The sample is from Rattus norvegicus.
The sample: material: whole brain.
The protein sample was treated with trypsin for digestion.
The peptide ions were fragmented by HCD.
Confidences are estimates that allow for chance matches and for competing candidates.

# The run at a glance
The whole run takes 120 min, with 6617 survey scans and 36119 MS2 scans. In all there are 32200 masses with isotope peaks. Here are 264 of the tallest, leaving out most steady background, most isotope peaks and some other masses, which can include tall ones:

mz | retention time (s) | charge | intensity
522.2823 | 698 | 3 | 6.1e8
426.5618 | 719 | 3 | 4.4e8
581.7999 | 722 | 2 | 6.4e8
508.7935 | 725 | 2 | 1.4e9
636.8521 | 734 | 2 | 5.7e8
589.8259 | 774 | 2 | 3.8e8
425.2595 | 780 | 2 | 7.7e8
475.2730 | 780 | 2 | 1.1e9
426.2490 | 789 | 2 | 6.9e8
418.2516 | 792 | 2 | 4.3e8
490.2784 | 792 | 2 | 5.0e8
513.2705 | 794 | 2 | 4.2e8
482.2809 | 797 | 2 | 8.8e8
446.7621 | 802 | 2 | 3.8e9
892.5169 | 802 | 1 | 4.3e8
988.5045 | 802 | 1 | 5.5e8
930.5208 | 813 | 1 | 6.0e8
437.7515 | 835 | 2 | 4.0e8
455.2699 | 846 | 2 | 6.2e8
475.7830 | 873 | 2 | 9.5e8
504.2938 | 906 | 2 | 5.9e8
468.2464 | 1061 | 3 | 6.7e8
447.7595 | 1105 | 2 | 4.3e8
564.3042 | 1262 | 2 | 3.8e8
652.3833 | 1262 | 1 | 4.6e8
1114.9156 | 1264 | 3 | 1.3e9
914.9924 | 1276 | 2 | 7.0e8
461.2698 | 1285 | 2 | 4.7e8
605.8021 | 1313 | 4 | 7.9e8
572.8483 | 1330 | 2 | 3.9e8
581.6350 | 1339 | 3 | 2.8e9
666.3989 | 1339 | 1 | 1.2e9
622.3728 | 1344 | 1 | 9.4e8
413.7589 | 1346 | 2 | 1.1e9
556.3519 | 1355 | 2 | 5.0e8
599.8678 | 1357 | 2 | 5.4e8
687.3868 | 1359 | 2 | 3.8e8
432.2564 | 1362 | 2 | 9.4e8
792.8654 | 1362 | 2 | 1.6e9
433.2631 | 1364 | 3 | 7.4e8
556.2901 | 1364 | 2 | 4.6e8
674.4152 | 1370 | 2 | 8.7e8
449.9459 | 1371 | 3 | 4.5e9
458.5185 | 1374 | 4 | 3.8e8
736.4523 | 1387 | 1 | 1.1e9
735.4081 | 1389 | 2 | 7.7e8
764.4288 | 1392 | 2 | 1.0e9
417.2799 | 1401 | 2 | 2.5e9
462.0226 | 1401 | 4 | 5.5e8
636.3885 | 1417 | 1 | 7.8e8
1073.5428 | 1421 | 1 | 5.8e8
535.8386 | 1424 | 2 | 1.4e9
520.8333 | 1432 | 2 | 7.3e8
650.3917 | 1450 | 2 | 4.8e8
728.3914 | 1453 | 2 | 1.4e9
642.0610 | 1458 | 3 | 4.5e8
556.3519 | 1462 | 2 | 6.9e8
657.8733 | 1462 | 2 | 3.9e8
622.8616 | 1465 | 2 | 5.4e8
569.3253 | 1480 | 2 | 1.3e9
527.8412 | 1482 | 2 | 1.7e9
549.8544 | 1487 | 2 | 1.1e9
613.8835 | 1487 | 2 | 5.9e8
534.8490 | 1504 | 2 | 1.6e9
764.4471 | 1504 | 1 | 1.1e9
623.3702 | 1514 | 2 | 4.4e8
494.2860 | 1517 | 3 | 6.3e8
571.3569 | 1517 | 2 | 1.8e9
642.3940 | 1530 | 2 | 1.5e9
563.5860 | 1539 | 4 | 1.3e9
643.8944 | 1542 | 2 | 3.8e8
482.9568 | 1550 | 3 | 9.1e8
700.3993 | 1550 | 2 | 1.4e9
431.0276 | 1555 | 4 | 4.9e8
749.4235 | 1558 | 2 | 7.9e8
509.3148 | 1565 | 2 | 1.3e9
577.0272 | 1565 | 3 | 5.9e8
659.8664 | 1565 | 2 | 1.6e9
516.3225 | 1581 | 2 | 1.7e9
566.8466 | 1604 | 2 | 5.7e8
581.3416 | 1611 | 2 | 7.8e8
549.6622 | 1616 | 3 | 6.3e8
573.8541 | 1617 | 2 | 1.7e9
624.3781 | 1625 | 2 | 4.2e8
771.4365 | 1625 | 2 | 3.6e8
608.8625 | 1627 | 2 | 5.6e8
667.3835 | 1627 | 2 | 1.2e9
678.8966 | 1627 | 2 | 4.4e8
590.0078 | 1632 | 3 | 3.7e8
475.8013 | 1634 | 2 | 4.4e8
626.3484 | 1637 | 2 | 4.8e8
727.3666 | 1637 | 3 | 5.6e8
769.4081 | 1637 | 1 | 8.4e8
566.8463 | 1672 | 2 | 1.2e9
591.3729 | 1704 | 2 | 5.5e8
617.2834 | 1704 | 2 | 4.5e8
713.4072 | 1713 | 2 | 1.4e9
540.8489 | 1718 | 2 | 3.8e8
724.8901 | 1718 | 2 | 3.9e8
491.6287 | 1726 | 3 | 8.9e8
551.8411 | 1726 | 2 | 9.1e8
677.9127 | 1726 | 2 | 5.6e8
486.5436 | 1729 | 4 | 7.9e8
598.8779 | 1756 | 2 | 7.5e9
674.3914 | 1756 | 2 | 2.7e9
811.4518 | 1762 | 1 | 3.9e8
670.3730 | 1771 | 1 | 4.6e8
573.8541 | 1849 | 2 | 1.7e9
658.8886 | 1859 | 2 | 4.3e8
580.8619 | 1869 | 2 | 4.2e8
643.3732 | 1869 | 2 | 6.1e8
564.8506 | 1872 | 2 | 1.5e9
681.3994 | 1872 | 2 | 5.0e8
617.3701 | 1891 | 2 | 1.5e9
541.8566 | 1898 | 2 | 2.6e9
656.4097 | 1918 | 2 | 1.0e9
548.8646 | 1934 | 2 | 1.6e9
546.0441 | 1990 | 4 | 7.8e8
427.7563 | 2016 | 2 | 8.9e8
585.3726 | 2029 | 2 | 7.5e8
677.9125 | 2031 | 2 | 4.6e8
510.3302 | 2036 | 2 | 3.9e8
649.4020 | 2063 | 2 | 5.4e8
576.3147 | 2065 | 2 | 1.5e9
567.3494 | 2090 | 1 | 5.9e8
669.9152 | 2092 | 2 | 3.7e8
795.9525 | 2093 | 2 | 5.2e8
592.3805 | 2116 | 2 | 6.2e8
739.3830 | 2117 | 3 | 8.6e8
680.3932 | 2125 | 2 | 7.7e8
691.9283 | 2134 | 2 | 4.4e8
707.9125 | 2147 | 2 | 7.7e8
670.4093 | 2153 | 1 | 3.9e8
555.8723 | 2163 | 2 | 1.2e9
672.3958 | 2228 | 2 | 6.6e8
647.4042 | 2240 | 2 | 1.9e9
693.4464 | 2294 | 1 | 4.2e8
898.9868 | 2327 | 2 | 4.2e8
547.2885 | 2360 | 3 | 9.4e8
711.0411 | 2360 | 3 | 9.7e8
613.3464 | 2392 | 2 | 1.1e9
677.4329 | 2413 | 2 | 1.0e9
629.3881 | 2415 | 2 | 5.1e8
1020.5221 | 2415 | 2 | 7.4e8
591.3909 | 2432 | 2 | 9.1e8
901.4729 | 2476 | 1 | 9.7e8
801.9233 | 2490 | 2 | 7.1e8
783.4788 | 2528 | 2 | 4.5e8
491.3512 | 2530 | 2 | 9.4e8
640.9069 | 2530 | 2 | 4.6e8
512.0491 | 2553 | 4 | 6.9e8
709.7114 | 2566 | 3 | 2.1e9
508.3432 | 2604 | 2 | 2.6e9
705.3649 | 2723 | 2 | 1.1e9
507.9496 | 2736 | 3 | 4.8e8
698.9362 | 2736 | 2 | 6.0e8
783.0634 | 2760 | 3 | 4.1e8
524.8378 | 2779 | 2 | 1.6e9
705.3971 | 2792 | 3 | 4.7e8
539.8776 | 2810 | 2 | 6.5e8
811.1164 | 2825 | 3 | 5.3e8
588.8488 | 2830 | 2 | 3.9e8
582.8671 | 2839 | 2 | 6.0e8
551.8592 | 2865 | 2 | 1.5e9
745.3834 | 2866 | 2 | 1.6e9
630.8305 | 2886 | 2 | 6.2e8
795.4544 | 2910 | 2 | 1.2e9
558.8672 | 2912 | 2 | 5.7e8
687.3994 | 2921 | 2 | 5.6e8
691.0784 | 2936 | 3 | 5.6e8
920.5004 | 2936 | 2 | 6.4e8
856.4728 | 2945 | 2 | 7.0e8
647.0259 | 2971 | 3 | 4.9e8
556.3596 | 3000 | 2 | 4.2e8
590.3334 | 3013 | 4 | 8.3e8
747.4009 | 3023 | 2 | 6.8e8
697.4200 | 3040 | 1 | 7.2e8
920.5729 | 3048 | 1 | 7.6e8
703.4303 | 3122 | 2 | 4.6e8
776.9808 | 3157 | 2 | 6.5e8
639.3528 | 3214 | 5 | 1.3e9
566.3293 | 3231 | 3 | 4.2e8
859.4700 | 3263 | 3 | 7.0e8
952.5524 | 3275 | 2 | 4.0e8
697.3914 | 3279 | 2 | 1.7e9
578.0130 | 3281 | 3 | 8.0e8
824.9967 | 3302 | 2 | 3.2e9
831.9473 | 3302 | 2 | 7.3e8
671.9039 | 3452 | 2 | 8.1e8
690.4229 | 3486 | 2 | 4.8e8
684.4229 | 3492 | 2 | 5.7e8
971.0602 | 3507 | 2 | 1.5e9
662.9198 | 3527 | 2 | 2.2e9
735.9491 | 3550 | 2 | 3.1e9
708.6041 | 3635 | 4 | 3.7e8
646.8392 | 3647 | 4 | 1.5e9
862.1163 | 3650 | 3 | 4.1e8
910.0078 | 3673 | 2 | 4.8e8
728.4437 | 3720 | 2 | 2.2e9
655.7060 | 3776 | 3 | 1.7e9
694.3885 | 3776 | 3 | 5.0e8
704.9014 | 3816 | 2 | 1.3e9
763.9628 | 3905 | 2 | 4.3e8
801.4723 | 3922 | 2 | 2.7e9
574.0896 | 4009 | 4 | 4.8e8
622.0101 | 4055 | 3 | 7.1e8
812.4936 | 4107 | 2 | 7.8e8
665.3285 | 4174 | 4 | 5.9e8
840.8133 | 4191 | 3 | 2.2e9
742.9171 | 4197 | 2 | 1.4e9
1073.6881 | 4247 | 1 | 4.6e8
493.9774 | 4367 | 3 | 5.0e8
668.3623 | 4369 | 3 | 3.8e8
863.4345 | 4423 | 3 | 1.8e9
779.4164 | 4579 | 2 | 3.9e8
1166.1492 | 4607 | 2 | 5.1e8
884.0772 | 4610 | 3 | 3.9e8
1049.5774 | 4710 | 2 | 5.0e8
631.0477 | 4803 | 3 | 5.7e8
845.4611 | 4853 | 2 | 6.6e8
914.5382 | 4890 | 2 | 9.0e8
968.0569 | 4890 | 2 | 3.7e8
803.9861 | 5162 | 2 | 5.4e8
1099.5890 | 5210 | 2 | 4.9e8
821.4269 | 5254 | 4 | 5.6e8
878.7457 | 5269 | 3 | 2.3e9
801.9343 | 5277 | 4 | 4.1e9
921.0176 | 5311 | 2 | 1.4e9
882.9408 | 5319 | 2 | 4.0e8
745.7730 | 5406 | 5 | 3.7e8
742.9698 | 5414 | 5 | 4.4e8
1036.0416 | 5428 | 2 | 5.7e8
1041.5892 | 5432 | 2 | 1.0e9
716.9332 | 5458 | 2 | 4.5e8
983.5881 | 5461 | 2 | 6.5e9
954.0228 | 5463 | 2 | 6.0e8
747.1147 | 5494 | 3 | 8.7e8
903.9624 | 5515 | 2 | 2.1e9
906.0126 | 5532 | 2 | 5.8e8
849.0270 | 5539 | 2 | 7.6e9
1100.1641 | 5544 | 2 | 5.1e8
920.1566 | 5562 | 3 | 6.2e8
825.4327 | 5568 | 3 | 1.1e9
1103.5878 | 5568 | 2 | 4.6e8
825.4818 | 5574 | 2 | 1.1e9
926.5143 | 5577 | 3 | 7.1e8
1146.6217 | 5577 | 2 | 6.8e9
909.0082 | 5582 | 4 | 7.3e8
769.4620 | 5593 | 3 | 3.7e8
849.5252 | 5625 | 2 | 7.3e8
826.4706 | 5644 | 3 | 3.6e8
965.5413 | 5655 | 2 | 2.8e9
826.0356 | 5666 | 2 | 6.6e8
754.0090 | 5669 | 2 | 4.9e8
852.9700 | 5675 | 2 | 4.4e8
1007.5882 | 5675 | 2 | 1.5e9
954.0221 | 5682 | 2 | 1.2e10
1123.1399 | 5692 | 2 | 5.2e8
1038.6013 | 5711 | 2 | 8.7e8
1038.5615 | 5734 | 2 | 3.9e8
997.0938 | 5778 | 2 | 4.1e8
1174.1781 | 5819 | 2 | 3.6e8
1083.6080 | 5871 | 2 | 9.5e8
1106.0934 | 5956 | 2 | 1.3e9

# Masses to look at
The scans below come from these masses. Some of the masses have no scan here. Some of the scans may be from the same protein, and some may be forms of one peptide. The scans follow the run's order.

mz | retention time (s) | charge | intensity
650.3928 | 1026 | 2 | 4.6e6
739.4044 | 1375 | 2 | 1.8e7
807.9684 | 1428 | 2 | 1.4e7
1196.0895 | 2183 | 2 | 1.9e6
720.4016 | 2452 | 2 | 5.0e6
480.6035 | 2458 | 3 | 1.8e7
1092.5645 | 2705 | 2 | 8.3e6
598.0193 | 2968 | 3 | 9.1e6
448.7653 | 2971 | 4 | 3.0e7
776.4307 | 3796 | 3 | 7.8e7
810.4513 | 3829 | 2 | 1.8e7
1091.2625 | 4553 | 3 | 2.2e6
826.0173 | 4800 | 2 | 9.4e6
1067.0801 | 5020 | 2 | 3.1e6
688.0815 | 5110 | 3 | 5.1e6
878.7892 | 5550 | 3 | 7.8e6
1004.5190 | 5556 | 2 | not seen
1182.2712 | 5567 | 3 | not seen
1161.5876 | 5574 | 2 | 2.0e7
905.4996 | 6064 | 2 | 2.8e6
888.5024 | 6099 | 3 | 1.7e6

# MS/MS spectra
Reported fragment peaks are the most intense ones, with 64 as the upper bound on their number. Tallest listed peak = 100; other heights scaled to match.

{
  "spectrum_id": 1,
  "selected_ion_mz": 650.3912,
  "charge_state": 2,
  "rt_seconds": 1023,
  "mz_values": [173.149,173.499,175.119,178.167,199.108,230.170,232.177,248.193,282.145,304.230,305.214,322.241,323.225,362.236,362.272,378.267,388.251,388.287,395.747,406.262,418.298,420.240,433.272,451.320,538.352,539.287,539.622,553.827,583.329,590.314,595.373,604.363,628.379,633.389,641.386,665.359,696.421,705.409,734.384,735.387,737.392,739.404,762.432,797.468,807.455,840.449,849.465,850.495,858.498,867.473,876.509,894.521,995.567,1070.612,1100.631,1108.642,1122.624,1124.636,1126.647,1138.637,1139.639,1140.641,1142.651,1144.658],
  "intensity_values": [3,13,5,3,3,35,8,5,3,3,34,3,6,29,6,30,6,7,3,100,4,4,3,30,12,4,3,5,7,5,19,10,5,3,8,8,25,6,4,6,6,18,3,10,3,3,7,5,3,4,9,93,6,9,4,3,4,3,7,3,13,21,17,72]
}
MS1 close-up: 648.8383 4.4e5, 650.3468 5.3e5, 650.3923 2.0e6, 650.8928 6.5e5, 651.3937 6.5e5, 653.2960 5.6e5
Assignments:
199.108: int(PT)
305.214: whole tag
378.267: a1
406.262: b1
451.320: y1
538.352: y2
595.373: y3
604.363: b3
641.386: prec-H2O++
696.421: y4
705.409: b4
762.432: b5
797.468: y5
849.465: b6
876.509: y6-H2O
894.521: y6
Matches:
1. (tmtpro)-TPTTGSK(tmtpro) (high)
From: Inter alpha-trypsin inhibitor, heavy chain 4 (Itih4, F7EYF5)

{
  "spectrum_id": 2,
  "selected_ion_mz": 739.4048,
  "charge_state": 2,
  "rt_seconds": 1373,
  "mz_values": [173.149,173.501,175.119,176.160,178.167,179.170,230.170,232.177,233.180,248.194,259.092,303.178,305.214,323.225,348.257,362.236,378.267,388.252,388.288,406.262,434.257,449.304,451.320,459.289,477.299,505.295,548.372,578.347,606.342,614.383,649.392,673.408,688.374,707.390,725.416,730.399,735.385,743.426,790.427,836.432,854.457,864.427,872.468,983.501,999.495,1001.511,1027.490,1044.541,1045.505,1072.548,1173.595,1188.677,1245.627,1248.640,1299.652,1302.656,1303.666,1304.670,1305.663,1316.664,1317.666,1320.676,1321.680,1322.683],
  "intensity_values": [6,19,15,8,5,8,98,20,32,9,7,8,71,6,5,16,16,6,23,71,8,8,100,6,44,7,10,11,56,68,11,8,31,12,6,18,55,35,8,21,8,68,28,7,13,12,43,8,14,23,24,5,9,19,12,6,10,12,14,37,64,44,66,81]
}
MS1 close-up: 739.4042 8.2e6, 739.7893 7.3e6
Assignments:
259.092: int(EE)
305.214: whole tag
378.267: a1
406.262: b1
449.304: a2
451.320: y1
459.289: b2-H2O
477.299: b2
578.347: a3
606.342: b3
614.383: y2
707.390: a4
725.416: y3-H2O
730.399: prec-H2O++
735.385: b4
743.426: y3
836.432: a5
854.457: y4-H2O
864.427: b5
872.468: y4
983.501: y5-H2O
999.495: a6
1001.511: y5
1027.490: b6
1072.548: y6
Matches:
1. (tmtpro)-TAEEEYK(tmtpro) (high)
From: Rho-associated protein kinase 1 (Rock1, Q63644)

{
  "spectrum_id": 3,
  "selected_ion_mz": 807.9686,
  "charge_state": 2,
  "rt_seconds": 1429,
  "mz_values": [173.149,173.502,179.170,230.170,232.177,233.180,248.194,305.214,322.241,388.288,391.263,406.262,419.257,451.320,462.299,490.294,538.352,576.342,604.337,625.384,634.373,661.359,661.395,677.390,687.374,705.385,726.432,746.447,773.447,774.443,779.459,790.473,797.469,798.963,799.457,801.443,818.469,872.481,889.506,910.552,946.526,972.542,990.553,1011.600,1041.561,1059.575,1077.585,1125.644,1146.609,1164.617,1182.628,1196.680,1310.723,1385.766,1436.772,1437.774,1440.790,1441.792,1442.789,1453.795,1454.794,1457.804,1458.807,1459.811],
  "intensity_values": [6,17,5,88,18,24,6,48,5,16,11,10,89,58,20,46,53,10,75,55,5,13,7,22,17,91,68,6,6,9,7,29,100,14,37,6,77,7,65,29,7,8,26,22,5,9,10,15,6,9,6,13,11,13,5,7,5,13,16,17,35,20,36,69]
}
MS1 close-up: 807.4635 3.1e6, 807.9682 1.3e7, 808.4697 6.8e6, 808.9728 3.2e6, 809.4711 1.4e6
Assignments:
305.214: whole tag
391.263: a1
419.257: b1
451.320: y1
462.299: a2
490.294: b2
538.352: y2
576.342: a3
604.337: b3
625.384: y3
677.390: a4
687.374: b4-H2O
705.385: b4
726.432: y4
779.459: y5-H2O
790.473: a5
797.469: y5
798.963: prec-H2O++
799.457: prec-NH3++
801.443: b5-NH3
818.469: b5
872.481: b6-NH3
889.506: b6
910.552: y6
972.542: b7-H2O
990.553: b7
1011.600: y7
1059.575: b8-H2O
1077.585: b8
1125.644: y8
1146.609: b9-H2O
1164.617: b9
1196.680: y9
Matches:
1. (tmtpro)-NANTIATSSK(tmtpro) (high)
From: Plexin C1 (Plxnc1, A0A8I5ZKT8)

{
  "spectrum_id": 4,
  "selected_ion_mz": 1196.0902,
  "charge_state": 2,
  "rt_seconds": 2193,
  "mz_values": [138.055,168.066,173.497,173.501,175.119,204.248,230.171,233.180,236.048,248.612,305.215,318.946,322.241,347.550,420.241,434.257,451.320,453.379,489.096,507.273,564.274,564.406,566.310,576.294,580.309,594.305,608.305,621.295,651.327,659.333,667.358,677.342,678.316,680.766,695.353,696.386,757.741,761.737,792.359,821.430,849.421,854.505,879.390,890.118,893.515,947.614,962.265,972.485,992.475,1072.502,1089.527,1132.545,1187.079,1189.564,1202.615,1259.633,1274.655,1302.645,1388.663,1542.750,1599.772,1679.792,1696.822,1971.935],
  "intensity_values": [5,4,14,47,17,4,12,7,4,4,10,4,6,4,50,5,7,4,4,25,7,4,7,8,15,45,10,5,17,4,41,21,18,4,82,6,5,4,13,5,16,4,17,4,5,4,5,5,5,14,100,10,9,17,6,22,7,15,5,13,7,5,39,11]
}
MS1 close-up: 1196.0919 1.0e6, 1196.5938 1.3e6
Assignments:
175.119: y1
305.215: whole tag
420.241: b1
507.273: b2
564.274: y6
566.310: a3
576.294: b3-H2O
594.305: b3
621.295: y7
667.358: a4
677.342: b4-H2O
678.316: y8
695.353: b4
792.359: y9
821.430: a6
849.421: b6
879.390: y10
992.475: y11
1072.502: y12-NH3
1089.527: y12
1132.545: b9
1187.079: prec-H2O++
1189.564: b10
1202.615: y13
1259.633: y14
1274.655: a11
1302.645: b11
1388.663: y15
1542.750: y17
1599.772: y18
1679.792: y19-NH3
1696.822: y19
1971.935: y22
Matches:
1. (tmtpro)-DSSTPGPGEGIPLSNGGGGSTSR (high)
From: Double-stranded RNA-specific editase 1 (Adarb1, P51400)

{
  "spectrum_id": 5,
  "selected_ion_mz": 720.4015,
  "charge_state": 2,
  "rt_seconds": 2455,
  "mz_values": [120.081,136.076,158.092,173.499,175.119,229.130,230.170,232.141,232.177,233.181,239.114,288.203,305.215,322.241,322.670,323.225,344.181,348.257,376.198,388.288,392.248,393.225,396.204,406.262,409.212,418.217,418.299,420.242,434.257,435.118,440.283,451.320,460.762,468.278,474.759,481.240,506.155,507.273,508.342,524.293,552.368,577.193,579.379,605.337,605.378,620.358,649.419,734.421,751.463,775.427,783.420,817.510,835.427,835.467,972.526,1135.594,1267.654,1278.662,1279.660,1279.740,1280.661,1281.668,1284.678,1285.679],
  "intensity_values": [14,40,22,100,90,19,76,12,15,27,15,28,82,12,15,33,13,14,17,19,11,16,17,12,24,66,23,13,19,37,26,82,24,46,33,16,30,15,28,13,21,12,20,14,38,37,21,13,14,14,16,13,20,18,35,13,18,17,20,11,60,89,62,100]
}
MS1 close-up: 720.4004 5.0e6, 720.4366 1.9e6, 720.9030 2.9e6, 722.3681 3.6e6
Assignments:
120.081: immonium F
136.076: immonium Y
158.092: y1-NH3
175.119: y1
229.130: y2-NH3
305.215: whole tag
344.181: int(TEI)
376.198: y3-NH3
393.225: y3
409.212: b4-H2O++
418.217: b4++
440.283: a1
468.278: b1
474.759: b5++
481.240: int(HTEI)
524.293: b6++
605.337: b2
605.378: y5
734.421: y6
835.427: b4
835.467: y7
972.526: y8
Matches:
1. (tmtpro)-YHTEIVFAR (high)
From: Sodium/potassium-transporting ATPase subunit alpha-1 (Atp1a1, P06685)

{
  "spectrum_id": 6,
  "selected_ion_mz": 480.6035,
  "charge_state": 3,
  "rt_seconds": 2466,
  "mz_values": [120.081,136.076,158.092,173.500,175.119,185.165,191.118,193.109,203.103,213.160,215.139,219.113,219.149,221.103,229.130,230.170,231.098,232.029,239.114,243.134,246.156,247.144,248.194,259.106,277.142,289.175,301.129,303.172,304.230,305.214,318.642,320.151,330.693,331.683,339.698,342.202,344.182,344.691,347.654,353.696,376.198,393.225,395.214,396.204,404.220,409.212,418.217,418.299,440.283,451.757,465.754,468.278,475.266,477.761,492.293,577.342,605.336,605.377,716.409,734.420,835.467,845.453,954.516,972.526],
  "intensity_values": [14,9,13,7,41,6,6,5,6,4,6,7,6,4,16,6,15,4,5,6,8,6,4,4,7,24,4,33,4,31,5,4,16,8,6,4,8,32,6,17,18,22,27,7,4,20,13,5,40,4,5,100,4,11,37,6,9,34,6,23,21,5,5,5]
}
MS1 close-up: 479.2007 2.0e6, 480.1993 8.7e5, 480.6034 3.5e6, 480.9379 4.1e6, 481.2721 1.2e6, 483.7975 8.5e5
The same neutral mass as scan 5, at another charge and at about the same time. The peaks in common include scan 5's b2, b4++, y1, y3, y5, y6, y7 and y8.
Assignments:
120.081: immonium F
136.076: immonium Y
158.092: y1-NH3
175.119: y1
185.165: int(IV-CO)
191.118: int(FA-CO)
203.103: int(TE-CO)
213.160: int(IV)
215.139: int(EI-CO)
219.113: int(FA)
219.149: int(VF-CO)
221.103: int(HT-H2O)
229.130: y2-NH3
231.098: int(TE)
239.114: int(HT)
243.134: int(EI)
246.156: y2
247.144: int(VF)
303.172: b2++
305.214: whole tag
342.202: int(EIV)
344.182: int(TEI)
344.691: b3-H2O++
353.696: b3++
376.198: y3-NH3
393.225: y3
409.212: b4-H2O++
418.217: b4++
440.283: a1
465.754: b5-H2O++
468.278: b1
475.266: y4-NH3
477.761: y8-H2O++
492.293: y4
577.342: a2
605.336: b2
605.377: y5
716.409: y6-H2O
734.420: y6
835.467: y7
954.516: y8-H2O
972.526: y8
Matches:
1. (tmtpro)-YHTEIVFAR (high)
From: Sodium/potassium-transporting ATPase subunit alpha-1 (Atp1a1, P06685)

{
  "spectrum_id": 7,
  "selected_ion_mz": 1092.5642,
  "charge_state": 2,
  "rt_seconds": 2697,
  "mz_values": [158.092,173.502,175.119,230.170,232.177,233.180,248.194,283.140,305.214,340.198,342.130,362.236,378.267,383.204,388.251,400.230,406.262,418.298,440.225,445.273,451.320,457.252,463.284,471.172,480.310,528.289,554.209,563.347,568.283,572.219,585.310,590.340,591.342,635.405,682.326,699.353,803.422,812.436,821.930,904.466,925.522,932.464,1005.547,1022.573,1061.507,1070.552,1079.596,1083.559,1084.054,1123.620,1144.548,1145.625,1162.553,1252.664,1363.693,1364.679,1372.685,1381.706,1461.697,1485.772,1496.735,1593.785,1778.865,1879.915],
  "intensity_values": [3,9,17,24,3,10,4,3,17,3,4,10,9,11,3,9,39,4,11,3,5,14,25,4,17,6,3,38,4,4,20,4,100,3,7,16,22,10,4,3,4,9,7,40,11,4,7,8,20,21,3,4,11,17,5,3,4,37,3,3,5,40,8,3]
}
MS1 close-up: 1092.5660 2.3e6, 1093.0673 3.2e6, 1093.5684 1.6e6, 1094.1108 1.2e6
Assignments:
158.092: y1-NH3
175.119: y1
283.140: int(GQP)
305.214: whole tag
342.130: int(PDE)
378.267: a1
383.204: y4-NH3
400.230: y4
406.262: b1
440.225: y5-NH3
445.273: b2-H2O
457.252: y5
463.284: b2
471.172: int(PDEE)
528.289: y6
563.347: a3
568.283: y7-NH3
572.219: int(PDEET)
585.310: y7
591.342: b3
682.326: y8-NH3
699.353: y8
803.422: b5
812.436: y9
904.466: a6
925.522: y10
932.464: b6
1005.547: y11-NH3
1022.573: y11
1061.507: b7
1083.559: prec-H2O++
1084.054: prec-NH3++
1123.620: y12
1144.548: b8-H2O
1162.553: b8
1252.664: y13
1363.693: y14-H2O
1364.679: y14-NH3
1372.685: b10
1381.706: y14
1485.772: b11
1496.735: y15
1593.785: y16
1778.865: y18
Matches:
1. (tmtpro)-TGQPDEETPLLNGAGPGAR (high)
From: H(+)/Cl(-) exchange transporter 7 (Clcn7, P51799)

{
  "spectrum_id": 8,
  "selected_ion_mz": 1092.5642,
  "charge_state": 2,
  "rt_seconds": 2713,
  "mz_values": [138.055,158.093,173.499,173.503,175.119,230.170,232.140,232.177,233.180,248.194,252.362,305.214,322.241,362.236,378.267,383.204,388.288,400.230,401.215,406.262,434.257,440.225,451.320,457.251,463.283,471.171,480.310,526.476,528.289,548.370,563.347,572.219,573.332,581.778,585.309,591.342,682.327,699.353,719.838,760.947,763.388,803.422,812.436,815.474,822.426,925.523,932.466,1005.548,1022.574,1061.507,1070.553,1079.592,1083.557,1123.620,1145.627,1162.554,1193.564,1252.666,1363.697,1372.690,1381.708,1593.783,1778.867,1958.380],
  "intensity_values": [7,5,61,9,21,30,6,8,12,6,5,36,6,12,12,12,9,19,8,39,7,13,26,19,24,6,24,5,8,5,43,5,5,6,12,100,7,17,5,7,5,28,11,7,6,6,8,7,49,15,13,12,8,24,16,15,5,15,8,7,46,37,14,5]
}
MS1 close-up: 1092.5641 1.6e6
The same precursor as scan 7 and at about the same time. Recurring here: that scan's y9, y10, y11, y12, y13, y14, y16 and y18.
Assignments:
158.093: y1-NH3
175.119: y1
305.214: whole tag
378.267: a1
383.204: y4-NH3
400.230: y4
406.262: b1
440.225: y5-NH3
457.251: y5
463.283: b2
471.171: int(PDEE)
528.289: y6
563.347: a3
572.219: int(PDEET)
573.332: b3-H2O
585.309: y7
591.342: b3
682.327: y8-NH3
699.353: y8
803.422: b5
812.436: y9
925.523: y10
932.466: b6
1005.548: y11-NH3
1022.574: y11
1061.507: b7
1083.557: prec-H2O++
1123.620: y12
1162.554: b8
1252.666: y13
1363.697: y14-H2O
1372.690: b10
1381.708: y14
1593.783: y16
1778.867: y18
Matches:
1. (tmtpro)-TGQPDEETPLLNGAGPGAR (high)
From: H(+)/Cl(-) exchange transporter 7 (Clcn7, P51799)

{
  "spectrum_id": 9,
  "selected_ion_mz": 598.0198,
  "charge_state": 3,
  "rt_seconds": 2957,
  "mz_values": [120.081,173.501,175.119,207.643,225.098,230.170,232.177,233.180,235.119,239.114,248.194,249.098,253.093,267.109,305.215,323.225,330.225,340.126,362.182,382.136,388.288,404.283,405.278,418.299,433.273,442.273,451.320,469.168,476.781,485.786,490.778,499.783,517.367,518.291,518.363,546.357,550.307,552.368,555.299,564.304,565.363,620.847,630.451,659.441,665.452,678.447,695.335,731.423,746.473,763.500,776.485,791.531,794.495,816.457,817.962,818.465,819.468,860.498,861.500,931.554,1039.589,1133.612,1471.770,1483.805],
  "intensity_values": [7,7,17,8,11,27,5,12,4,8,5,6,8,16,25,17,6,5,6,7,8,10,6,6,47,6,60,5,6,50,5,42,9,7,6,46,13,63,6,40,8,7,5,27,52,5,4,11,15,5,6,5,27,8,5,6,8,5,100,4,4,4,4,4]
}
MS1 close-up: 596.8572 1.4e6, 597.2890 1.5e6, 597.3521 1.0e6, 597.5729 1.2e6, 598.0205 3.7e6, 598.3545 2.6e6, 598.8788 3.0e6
Assignments:
225.098: int(DH-CO)
239.114: int(HE-CO)
249.098: int(HE-H2O)
253.093: int(DH)
267.109: int(HE)
305.215: whole tag
340.126: int(SDH)
382.136: int(DHE)
405.278: a1
433.273: b1
451.320: y1
469.168: int(SDHE)
490.778: b6-H2O++
499.783: b6++
518.363: a2
546.357: b2
552.368: y2
555.299: b7-H2O++
564.304: b7++
620.847: b8++
659.441: b3
665.452: y3
746.473: b4
776.485: y4-H2O
794.495: y4
861.500: b5
931.554: y5
1133.612: y7
Matches:
1. (tmtpro)-QLLSDHELTK(tmtpro) (high)
From: DENN domain-containing protein 5A (Dennd5a, G3V7Q0)

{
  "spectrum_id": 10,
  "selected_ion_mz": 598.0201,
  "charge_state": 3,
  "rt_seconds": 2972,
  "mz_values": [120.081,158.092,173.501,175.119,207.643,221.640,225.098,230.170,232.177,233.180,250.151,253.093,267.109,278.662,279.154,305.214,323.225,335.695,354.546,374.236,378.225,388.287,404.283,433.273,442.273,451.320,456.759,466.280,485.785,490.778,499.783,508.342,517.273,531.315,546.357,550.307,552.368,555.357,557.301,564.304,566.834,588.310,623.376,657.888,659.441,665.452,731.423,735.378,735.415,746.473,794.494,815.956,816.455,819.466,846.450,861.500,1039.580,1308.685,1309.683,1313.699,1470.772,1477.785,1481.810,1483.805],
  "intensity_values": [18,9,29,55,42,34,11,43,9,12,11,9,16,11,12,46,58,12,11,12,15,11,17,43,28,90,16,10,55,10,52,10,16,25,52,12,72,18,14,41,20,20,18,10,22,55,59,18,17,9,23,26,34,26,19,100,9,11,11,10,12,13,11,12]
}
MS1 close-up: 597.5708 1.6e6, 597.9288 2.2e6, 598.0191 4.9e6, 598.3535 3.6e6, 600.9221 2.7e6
The same precursor as scan 9 and at about the same time. The peaks in common include that scan's b4, b5, b6++, b7++, y1, y2, y3 and y4.
Assignments:
305.214: whole tag
433.273: b1
451.320: y1
466.280: y5++
490.778: b6-H2O++
499.783: b6++
546.357: b2
552.368: y2
564.304: b7++
659.441: b3
665.452: y3
746.473: b4
794.494: y4
861.500: b5
Matches:
1. (tmtpro)-QLLSDHELTK(tmtpro) (high)
From: DENN domain-containing protein 5A (Dennd5a, G3V7Q0)

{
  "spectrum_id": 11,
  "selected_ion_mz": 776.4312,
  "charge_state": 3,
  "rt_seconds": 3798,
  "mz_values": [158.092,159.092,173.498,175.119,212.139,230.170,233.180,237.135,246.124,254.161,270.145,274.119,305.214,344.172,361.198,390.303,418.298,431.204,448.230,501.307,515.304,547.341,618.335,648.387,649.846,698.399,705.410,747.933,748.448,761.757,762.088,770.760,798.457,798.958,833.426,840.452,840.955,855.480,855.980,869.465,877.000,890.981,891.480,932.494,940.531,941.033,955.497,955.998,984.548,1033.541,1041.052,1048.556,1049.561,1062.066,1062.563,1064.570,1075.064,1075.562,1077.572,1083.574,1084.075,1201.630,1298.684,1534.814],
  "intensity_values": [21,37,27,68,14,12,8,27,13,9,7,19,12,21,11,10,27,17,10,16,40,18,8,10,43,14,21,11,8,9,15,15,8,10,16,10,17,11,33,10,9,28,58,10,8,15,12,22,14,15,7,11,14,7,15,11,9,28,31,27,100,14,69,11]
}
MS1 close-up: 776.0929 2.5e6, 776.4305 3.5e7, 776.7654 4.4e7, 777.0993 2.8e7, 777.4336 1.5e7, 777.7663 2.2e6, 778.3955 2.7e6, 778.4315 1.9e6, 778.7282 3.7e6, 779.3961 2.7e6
Assignments:
158.092: y1-NH3
159.092: immonium W
175.119: y1
246.124: int(SW-CO)
254.161: int(PR)
270.145: int(PAT)
274.119: int(SW)
305.214: whole tag
344.172: y2-NH3
361.198: y2
390.303: a1
418.298: b1
431.204: y3-NH3
448.230: y3
515.304: b7++
547.341: b2
618.335: y5
648.387: b3
649.846: y12++
698.399: b11++
705.410: b4
747.933: b12++
770.760: prec-NH3+++
798.457: b13++
798.958: b13++ isotope
833.426: y7
840.452: y16++
840.955: y16++ isotope
855.480: b14++
932.494: y8
940.531: b16++
941.033: b16++ isotope
955.497: y18++
955.998: y18++ isotope
1033.541: y9
1201.630: y11
1298.684: y12
1534.814: y14-NH3
Matches:
1. (tmtpro)-LETGAPRPPATVTNAVSWR (high)
From: AP-1 complex subunit mu-1 (Ap1m1, Q32Q06)

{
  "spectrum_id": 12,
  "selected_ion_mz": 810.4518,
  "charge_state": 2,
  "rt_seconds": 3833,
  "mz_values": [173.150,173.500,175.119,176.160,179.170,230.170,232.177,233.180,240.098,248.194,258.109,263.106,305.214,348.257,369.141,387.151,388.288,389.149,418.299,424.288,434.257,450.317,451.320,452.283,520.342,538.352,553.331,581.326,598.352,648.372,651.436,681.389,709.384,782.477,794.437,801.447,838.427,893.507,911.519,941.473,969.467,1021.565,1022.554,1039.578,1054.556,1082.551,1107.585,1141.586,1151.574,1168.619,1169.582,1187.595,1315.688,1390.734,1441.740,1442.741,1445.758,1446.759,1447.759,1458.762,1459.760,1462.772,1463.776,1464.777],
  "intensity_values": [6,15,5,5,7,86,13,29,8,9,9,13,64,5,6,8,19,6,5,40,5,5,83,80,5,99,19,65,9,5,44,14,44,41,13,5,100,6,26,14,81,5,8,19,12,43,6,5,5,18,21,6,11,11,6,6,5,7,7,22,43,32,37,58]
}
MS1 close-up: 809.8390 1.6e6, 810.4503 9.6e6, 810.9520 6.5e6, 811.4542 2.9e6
Assignments:
240.098: int(EQ-H2O)
258.109: int(EQ)
305.214: whole tag
369.141: int(EQE-H2O)
387.151: int(EQE)
389.149: int(QEM)
424.288: a1
451.320: y1
452.283: b1
520.342: y2-H2O
538.352: y2
553.331: a2
581.326: b2
651.436: y3
681.389: a3
709.384: b3
782.477: y4
801.447: prec-H2O++
838.427: b4
893.507: y5-H2O
911.519: y5
941.473: a5
969.467: b5
1021.565: y6-H2O
1022.554: y6-NH3
1039.578: y6
1054.556: a6
1082.551: b6
1141.586: a7
1151.574: b7-H2O
1168.619: y7
1169.582: b7
Matches:
1. (tmtpro)-FEQEMLSK(tmtpro) (high)
From: STE20-like serine/threonine-protein kinase (Slk, O08815)

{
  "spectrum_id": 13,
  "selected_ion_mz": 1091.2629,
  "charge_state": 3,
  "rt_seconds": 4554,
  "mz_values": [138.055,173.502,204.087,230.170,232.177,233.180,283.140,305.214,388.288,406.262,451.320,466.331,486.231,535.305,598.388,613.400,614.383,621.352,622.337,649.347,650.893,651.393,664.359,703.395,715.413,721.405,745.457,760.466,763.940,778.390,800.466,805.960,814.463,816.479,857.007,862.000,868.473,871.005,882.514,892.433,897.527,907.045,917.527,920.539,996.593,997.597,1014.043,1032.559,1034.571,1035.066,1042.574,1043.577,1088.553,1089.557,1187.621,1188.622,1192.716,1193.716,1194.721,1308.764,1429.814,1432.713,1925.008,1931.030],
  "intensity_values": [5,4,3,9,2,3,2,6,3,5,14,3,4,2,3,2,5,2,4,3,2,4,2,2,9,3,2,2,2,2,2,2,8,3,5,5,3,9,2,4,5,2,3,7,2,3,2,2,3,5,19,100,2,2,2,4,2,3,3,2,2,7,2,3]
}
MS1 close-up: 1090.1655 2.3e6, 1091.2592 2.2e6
Assignments:
305.214: whole tag
406.262: b1
451.320: y1
535.305: b2
614.383: y2
622.337: b3
650.893: b6++
703.395: b4-H2O
715.413: b7++
721.405: b4
763.940: b8++
814.463: b9++
816.479: y4
862.000: b10-H2O++
868.473: b5
871.005: b10++
917.527: y5
920.539: b11++
1032.559: y6
1429.814: b7
1432.713: y10
Matches:
1. (tmtpro)-TESVFK(tmtpro)EPTLVPESSDTTTYK(tmtpro) (high)
From: NADH dehydrogenase [ubiquinone] flavoprotein 3, mitochondrial (Ndufv3, Q6PCU8)

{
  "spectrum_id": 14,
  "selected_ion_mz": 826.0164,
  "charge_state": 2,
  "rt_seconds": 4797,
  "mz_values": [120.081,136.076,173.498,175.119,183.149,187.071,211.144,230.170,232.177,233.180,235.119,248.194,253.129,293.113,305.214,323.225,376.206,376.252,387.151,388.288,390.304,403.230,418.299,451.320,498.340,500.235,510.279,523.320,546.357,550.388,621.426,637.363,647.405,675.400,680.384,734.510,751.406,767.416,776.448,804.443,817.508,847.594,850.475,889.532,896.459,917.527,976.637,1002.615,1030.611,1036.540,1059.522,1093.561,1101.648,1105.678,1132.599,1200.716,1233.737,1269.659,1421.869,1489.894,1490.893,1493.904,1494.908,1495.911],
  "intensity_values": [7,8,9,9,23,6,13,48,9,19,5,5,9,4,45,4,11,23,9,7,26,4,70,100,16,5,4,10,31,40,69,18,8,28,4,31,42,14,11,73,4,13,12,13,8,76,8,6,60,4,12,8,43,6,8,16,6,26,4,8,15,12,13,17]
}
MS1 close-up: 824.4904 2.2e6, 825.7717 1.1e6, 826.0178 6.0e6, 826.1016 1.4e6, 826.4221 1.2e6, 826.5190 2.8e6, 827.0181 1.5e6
Assignments:
305.214: whole tag
387.151: int(QEE)
390.304: a1
418.299: b1
451.320: y1
500.235: int(QEEL)
546.357: b2
550.388: y2
621.426: y3
647.405: a3
675.400: b3
734.510: y4
776.448: a4
804.443: b4
817.508: prec-NH3++
847.594: y5
889.532: a5
917.527: b5
976.637: y6
1002.615: a6
1030.611: b6
1101.648: b7
1105.678: y7
1200.716: b8
1233.737: y8
Matches:
1. (tmtpro)-LQEELIAVK(tmtpro) (high)
From: Ecotropic viral integration site 5 (Evi5, A0A8I5ZM01)

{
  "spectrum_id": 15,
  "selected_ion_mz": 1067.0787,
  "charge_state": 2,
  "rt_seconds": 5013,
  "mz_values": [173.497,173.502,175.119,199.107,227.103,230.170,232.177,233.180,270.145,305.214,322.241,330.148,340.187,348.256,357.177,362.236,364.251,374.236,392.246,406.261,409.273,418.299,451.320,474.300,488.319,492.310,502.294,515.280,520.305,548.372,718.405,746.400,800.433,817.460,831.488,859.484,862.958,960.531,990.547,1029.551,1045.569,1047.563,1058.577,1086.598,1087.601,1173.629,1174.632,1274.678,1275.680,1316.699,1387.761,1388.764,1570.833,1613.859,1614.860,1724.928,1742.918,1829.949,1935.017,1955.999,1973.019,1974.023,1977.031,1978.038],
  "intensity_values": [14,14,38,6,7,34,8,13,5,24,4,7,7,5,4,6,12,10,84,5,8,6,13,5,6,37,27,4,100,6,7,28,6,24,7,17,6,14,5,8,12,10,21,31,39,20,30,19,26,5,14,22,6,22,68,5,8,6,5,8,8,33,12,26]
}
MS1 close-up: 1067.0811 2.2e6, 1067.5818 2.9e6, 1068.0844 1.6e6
Assignments:
175.119: y1
199.107: int(TP)
227.103: int(PE)
270.145: int(PAT)
305.214: whole tag
330.148: int(TPM)
340.187: int(PEL)
357.177: int(TSPA)
364.251: a1
392.246: b1
488.319: y4
492.310: a2
502.294: b2-H2O
520.305: b2
718.405: a4
746.400: b4
800.433: y7-NH3
817.460: y7
831.488: a5
859.484: b5
960.531: b6
1029.551: b7-H2O
1047.563: b7
1058.577: prec-NH3++
1086.598: y10
1087.601: y10 isotope
1173.629: y11
1274.678: y12
1275.680: y12 isotope
1316.699: b10
1387.761: y13
1388.764: y13 isotope
1613.859: y15
Matches:
1. (tmtpro)-SQPELTSPATPMTSLLR (high)
From: Sodium- and chloride-dependent GABA transporter 2 (Slc6a13, P31646)

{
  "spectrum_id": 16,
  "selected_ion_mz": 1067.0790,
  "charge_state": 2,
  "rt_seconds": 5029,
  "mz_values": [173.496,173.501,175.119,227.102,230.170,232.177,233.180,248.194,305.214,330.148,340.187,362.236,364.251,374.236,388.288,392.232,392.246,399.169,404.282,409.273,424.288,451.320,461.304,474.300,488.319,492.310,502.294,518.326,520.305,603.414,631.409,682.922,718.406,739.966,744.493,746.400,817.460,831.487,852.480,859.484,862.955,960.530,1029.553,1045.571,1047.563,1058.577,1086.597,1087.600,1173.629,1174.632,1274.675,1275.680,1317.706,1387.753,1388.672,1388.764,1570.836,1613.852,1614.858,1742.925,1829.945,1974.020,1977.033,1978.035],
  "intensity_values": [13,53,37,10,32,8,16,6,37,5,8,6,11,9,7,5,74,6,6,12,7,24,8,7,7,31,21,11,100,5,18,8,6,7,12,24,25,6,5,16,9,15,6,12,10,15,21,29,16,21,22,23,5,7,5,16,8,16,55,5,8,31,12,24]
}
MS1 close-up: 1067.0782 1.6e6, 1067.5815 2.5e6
Same precursor as scan 15 and at about the same time. Recurring here: that scan's y1, y4, y7, y10, y11, y12, y13 and y15.
Assignments:
175.119: y1
227.102: int(PE)
305.214: whole tag
330.148: int(TPM)
340.187: int(PEL)
364.251: a1
392.246: b1
488.319: y4
492.310: a2
502.294: b2-H2O
520.305: b2
718.406: a4
746.400: b4
817.460: y7
831.487: a5
859.484: b5
862.955: y16-NH3++
960.530: b6
1029.553: b7-H2O
1047.563: b7
1086.597: y10
1173.629: y11
1174.632: y11 isotope
1274.675: y12
1275.680: y12 isotope
1387.753: y13
1613.852: y15
Matches:
1. (tmtpro)-SQPELTSPATPMTSLLR (high)
From: Sodium- and chloride-dependent GABA transporter 2 (Slc6a13, P31646)

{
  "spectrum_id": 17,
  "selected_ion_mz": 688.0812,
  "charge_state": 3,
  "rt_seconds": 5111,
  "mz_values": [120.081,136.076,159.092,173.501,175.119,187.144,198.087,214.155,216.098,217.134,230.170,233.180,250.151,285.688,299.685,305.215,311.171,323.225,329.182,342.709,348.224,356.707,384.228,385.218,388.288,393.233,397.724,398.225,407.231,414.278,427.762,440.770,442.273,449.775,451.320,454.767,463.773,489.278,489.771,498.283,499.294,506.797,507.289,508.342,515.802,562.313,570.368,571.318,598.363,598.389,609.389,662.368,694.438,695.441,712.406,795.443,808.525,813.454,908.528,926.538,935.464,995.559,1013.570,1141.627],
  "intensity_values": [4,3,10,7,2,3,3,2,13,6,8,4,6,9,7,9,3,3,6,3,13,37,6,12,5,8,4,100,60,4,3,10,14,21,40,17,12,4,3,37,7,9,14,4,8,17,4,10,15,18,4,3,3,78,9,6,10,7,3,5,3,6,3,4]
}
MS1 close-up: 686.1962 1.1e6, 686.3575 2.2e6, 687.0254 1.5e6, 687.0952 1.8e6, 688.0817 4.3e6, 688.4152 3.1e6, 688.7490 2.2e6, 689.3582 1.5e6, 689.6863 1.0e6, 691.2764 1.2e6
Assignments:
120.081: immonium F
198.087: int(NT-H2O)
216.098: int(NT)
250.151: b2++
299.685: b3++
305.215: whole tag
311.171: int(NTI-H2O)
329.182: int(NTI)
348.224: y3++
356.707: b4++
398.225: b5-H2O++
407.231: b5++
414.278: a1
442.273: b1
451.320: y1
454.767: b6-H2O++
463.773: b6++
498.283: b7-H2O++
499.294: b2
507.289: b7++
562.313: b8-H2O++
570.368: a3
571.318: b8++
598.363: b3
598.389: y2
695.441: y3
712.406: b4
795.443: b5-H2O
808.525: y4
813.454: b5
908.528: b6-H2O
926.538: b6
995.559: b7-H2O
1013.570: b7
1141.627: b8
Matches:
1. (tmtpro)-HGVNTISQIIPFK(tmtpro) (high)
From: Ribosomal L1 domain-containing protein 1 (Rsl1d1, Q7TQ86)

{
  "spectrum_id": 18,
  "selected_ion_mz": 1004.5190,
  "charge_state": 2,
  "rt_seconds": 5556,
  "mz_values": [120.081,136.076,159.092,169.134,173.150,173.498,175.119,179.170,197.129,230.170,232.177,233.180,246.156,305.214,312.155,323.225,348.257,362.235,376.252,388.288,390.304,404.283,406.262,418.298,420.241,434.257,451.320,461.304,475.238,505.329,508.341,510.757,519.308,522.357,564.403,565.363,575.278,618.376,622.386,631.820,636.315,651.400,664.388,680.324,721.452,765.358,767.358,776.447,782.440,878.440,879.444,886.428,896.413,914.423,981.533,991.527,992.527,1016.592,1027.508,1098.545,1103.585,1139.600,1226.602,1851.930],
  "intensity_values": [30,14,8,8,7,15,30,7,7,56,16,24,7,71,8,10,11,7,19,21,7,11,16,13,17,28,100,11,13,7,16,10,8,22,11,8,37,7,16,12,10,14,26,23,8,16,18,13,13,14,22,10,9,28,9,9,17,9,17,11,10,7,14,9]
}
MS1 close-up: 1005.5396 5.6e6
Assignments:
120.081: immonium F
305.214: whole tag
406.262: a1
434.257: b1
451.320: y1
505.329: y2-NH3
522.357: y2
651.400: y3
680.324: b3
767.358: b4
782.440: y4
886.428: a5
896.413: b5-H2O
914.423: b5
981.533: y6
1027.508: b6
1098.545: b7
1226.602: b8
Matches:
1. (tmtpro)-EMDSFLAQMEAK(tmtpro) (high)
From: DnaJ heat shock protein family (Hsp40) member C9 (Dnajc9, F7FIQ4)

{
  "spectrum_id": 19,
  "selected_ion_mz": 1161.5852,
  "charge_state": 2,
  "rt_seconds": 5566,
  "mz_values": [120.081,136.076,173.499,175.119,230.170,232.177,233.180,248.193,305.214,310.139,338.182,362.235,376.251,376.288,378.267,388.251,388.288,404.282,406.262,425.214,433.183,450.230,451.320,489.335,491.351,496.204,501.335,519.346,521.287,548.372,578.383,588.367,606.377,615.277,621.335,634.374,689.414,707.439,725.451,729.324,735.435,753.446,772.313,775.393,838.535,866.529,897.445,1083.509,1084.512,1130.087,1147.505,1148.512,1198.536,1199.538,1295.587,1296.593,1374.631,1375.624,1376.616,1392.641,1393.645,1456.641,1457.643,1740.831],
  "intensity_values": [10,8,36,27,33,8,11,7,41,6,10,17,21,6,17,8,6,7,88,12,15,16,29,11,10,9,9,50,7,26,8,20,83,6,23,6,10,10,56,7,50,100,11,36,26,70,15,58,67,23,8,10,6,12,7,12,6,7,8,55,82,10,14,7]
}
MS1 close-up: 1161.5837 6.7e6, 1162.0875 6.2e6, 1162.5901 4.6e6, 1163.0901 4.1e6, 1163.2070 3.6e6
Assignments:
120.081: immonium F
136.076: immonium Y
175.119: y1
305.214: whole tag
310.139: int(PPD)
338.182: y2
378.267: a1
406.262: b1
425.214: y3
491.351: a2
496.204: int(PPDGE)
501.335: b2-H2O
519.346: b2
578.383: a3
588.367: b3-H2O
606.377: b3
621.335: y5-CH4SO
725.451: a4
735.435: b4-H2O
753.446: b4
838.535: a5
866.529: b5
897.445: y7-CH4SO
1083.509: y9-CH4SO
1084.512: y9-CH4SO isotope
1147.505: y9
1148.512: y9 isotope
1198.536: y10-CH4SO
1295.587: y11-CH4SO
1392.641: y12-CH4SO
1393.645: y12-CH4SO isotope
1456.641: y12
1457.643: y12 isotope
Matches:
1. (tmtpro)-TISFIPPDGEFELM(ox)SYR (high)
From: AP-1 complex subunit mu-1 (Ap1m1, Q32Q06)

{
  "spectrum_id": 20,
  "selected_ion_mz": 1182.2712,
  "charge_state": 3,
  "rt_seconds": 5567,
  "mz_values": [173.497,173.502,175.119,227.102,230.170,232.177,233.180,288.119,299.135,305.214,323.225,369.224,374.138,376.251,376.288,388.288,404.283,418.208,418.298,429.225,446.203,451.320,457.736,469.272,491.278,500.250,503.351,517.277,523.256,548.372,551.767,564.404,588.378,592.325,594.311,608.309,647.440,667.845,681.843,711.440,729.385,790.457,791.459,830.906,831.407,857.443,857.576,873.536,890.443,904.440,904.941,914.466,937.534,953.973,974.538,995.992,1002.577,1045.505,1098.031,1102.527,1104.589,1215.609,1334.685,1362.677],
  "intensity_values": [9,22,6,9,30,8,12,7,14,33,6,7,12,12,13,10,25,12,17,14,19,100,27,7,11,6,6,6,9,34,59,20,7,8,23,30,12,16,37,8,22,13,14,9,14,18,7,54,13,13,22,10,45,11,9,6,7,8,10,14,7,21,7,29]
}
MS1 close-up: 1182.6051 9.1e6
Assignments:
227.102: int(EP)
288.119: int(TAD)
299.135: int(PSN)
305.214: whole tag
374.138: int(PEM(ox))
429.225: b5++
446.203: int(FPSN)
451.320: y1
457.736: b6++
469.272: y5++
491.278: b2
523.256: b7++
551.767: b8++
564.404: y2
592.325: b3
608.309: b9++
647.440: y3-CH4SO
681.843: b10++
711.440: y3
729.385: b4
830.906: b13++
831.407: b13++ isotope
857.443: b5
873.536: y5-CH4SO
904.440: b14++
904.941: b14++ isotope
914.466: b6
937.534: y5
953.973: b15++
995.992: b16-NH3++
1002.577: y6-CH4SO
1045.505: b7
1102.527: b8
1215.609: b9
1334.685: a10
1362.677: b10
Matches:
1. (tmtpro)-GETHQGMGLFPSNFVTADLTAEPEM(ox)IK(tmtpro) (high)
From: RCG55706 (Stam, A0A0G2K9W6)

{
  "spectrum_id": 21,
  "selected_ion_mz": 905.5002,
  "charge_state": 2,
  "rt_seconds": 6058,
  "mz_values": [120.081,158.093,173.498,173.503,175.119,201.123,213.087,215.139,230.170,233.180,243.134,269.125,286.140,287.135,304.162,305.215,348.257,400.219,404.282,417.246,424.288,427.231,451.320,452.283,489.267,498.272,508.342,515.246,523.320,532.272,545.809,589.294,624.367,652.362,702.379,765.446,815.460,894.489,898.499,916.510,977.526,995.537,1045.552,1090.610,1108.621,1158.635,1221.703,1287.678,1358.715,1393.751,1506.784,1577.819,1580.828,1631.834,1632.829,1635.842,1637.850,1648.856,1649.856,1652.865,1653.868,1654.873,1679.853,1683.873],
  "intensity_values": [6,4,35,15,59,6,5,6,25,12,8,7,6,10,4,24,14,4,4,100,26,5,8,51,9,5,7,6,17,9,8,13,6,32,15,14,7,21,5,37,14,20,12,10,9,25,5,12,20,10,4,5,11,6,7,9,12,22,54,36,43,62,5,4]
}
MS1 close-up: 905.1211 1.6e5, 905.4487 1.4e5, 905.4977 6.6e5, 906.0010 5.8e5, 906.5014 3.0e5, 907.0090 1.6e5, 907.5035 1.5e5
Assignments:
120.081: immonium F
158.093: y1-NH3
175.119: y1
215.139: int(TI)
243.134: int(EL)
286.140: int(LGD)
287.135: y2-NH3
304.162: y2
305.215: whole tag
400.219: y3-NH3
417.246: y3
424.288: a1
452.283: b1
515.246: y4-NH3
523.320: b2
532.272: y4
589.294: y5
624.367: a3
652.362: b3
702.379: y6
765.446: b4
815.460: y7
894.489: b5
898.499: y8-H2O
916.510: y8
977.526: b6-H2O
995.537: b6
1045.552: y9
1090.610: b7-H2O
1108.621: b7
1158.635: y10
1221.703: b8
1287.678: y11
1358.715: y12
1393.751: b10
Matches:
1. (tmtpro)-FAELETILGDIER (high)
From: Crooked neck-like protein 1 (Crnkl1, P63155)

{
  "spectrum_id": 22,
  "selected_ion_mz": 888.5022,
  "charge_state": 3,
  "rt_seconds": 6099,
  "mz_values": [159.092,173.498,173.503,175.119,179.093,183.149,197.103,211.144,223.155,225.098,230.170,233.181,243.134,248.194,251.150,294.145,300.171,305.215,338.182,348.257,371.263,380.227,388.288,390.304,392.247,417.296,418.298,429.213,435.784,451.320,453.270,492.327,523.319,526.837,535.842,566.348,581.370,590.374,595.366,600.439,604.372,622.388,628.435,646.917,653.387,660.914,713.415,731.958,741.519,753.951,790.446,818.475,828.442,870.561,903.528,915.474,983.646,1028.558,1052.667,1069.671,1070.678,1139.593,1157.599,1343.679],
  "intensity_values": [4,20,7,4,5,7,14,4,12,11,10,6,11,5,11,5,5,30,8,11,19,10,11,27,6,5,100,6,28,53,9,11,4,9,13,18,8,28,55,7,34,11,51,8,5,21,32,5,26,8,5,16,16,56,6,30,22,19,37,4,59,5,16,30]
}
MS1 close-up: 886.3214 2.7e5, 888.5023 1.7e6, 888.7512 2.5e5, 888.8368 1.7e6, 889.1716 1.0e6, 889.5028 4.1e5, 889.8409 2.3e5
Assignments:
159.092: immonium W
183.149: int(PI-CO)
197.103: int(SH-CO)
211.144: int(PI)
223.155: int(HI-CO)
225.098: int(SH)
243.134: int(LE)
251.150: int(HI)
300.171: int(IW)
305.215: whole tag
338.182: int(LSH)
390.304: a1
418.298: b1
429.213: int(IWE)
451.320: y1
453.270: int(PILE)
566.348: y2
595.366: b8-H2O++
600.439: a3
604.372: b8++
628.435: b3
653.387: int(PILELS)
660.914: b9++
713.415: y3
741.519: b4
753.951: b10++
818.475: b11++
828.442: y4
870.561: b5
915.474: y5
983.646: b6
1028.558: y6
1052.667: b7-H2O
1070.678: b7
1139.593: y7-H2O
1157.599: y7
1343.679: y8
Matches:
1. (tmtpro)-LPILELSHIWELSDFDK(tmtpro) (high)
From: RALBP1 associated Eps domain containing 1 (Reps1, A0ABK0LDV5)

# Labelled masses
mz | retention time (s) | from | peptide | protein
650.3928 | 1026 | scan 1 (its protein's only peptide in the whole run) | (tmtpro)-TPTTGSK(tmtpro) | Itih4 (rests on one peptide)
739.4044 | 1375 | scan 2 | (tmtpro)-TAEEEYK(tmtpro) | Rock1
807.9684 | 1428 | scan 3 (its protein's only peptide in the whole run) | (tmtpro)-NANTIATSSK(tmtpro) | Plxnc1 (rests on one peptide)
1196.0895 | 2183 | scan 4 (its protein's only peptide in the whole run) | (tmtpro)-DSSTPGPGEGIPLSNGGGGSTSR | Adarb1 (rests on one peptide)
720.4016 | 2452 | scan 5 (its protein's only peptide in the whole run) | (tmtpro)-YHTEIVFAR | Atp1a1 (rests on one peptide)
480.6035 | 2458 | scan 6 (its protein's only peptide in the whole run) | (tmtpro)-YHTEIVFAR | Atp1a1 (rests on one peptide)
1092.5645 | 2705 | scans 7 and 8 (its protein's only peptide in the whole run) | (tmtpro)-TGQPDEETPLLNGAGPGAR | Clcn7 (rests on one peptide)
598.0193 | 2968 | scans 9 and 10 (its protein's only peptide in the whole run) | (tmtpro)-QLLSDHELTK(tmtpro) | Dennd5a (rests on one peptide)
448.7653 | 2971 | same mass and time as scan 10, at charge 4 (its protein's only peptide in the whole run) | (tmtpro)-QLLSDHELTK(tmtpro) | Dennd5a (rests on one peptide)
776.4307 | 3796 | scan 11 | (tmtpro)-LETGAPRPPATVTNAVSWR | Ap1m1
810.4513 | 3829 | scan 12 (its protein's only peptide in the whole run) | (tmtpro)-FEQEMLSK(tmtpro) | Slk (rests on one peptide)
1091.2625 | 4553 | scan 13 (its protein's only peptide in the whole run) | (tmtpro)-TESVFK(tmtpro)EPTLVPESSDTTTYK(tmtpro) | Ndufv3 (rests on one peptide)
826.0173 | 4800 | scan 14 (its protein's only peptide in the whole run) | (tmtpro)-LQEELIAVK(tmtpro) | Evi5 (rests on one peptide)
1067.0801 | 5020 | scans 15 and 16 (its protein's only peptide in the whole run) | (tmtpro)-SQPELTSPATPMTSLLR | Slc6a13 (rests on one peptide)
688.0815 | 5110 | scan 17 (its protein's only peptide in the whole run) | (tmtpro)-HGVNTISQIIPFK(tmtpro) | Rsl1d1 (rests on one peptide)
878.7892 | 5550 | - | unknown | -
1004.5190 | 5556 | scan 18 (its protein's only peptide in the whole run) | (tmtpro)-EMDSFLAQMEAK(tmtpro) | Dnajc9 (rests on one peptide)
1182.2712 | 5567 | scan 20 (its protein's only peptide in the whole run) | (tmtpro)-GETHQGMGLFPSNFVTADLTAEPEM(ox)IK(tmtpro) | Stam (rests on one peptide)
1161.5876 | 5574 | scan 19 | (tmtpro)-TISFIPPDGEFELM(ox)SYR | Ap1m1
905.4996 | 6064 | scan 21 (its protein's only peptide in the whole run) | (tmtpro)-FAELETILGDIER | Crnkl1 (rests on one peptide)
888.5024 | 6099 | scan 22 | (tmtpro)-LPILELSHIWELSDFDK(tmtpro) | Reps1

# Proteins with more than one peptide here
- Scans 11 and 19: 2 peptides of AP-1 complex subunit mu-1 (Ap1m1, Q32Q06). These scans cover residues 142-160 and 252-268 of its 423 residues.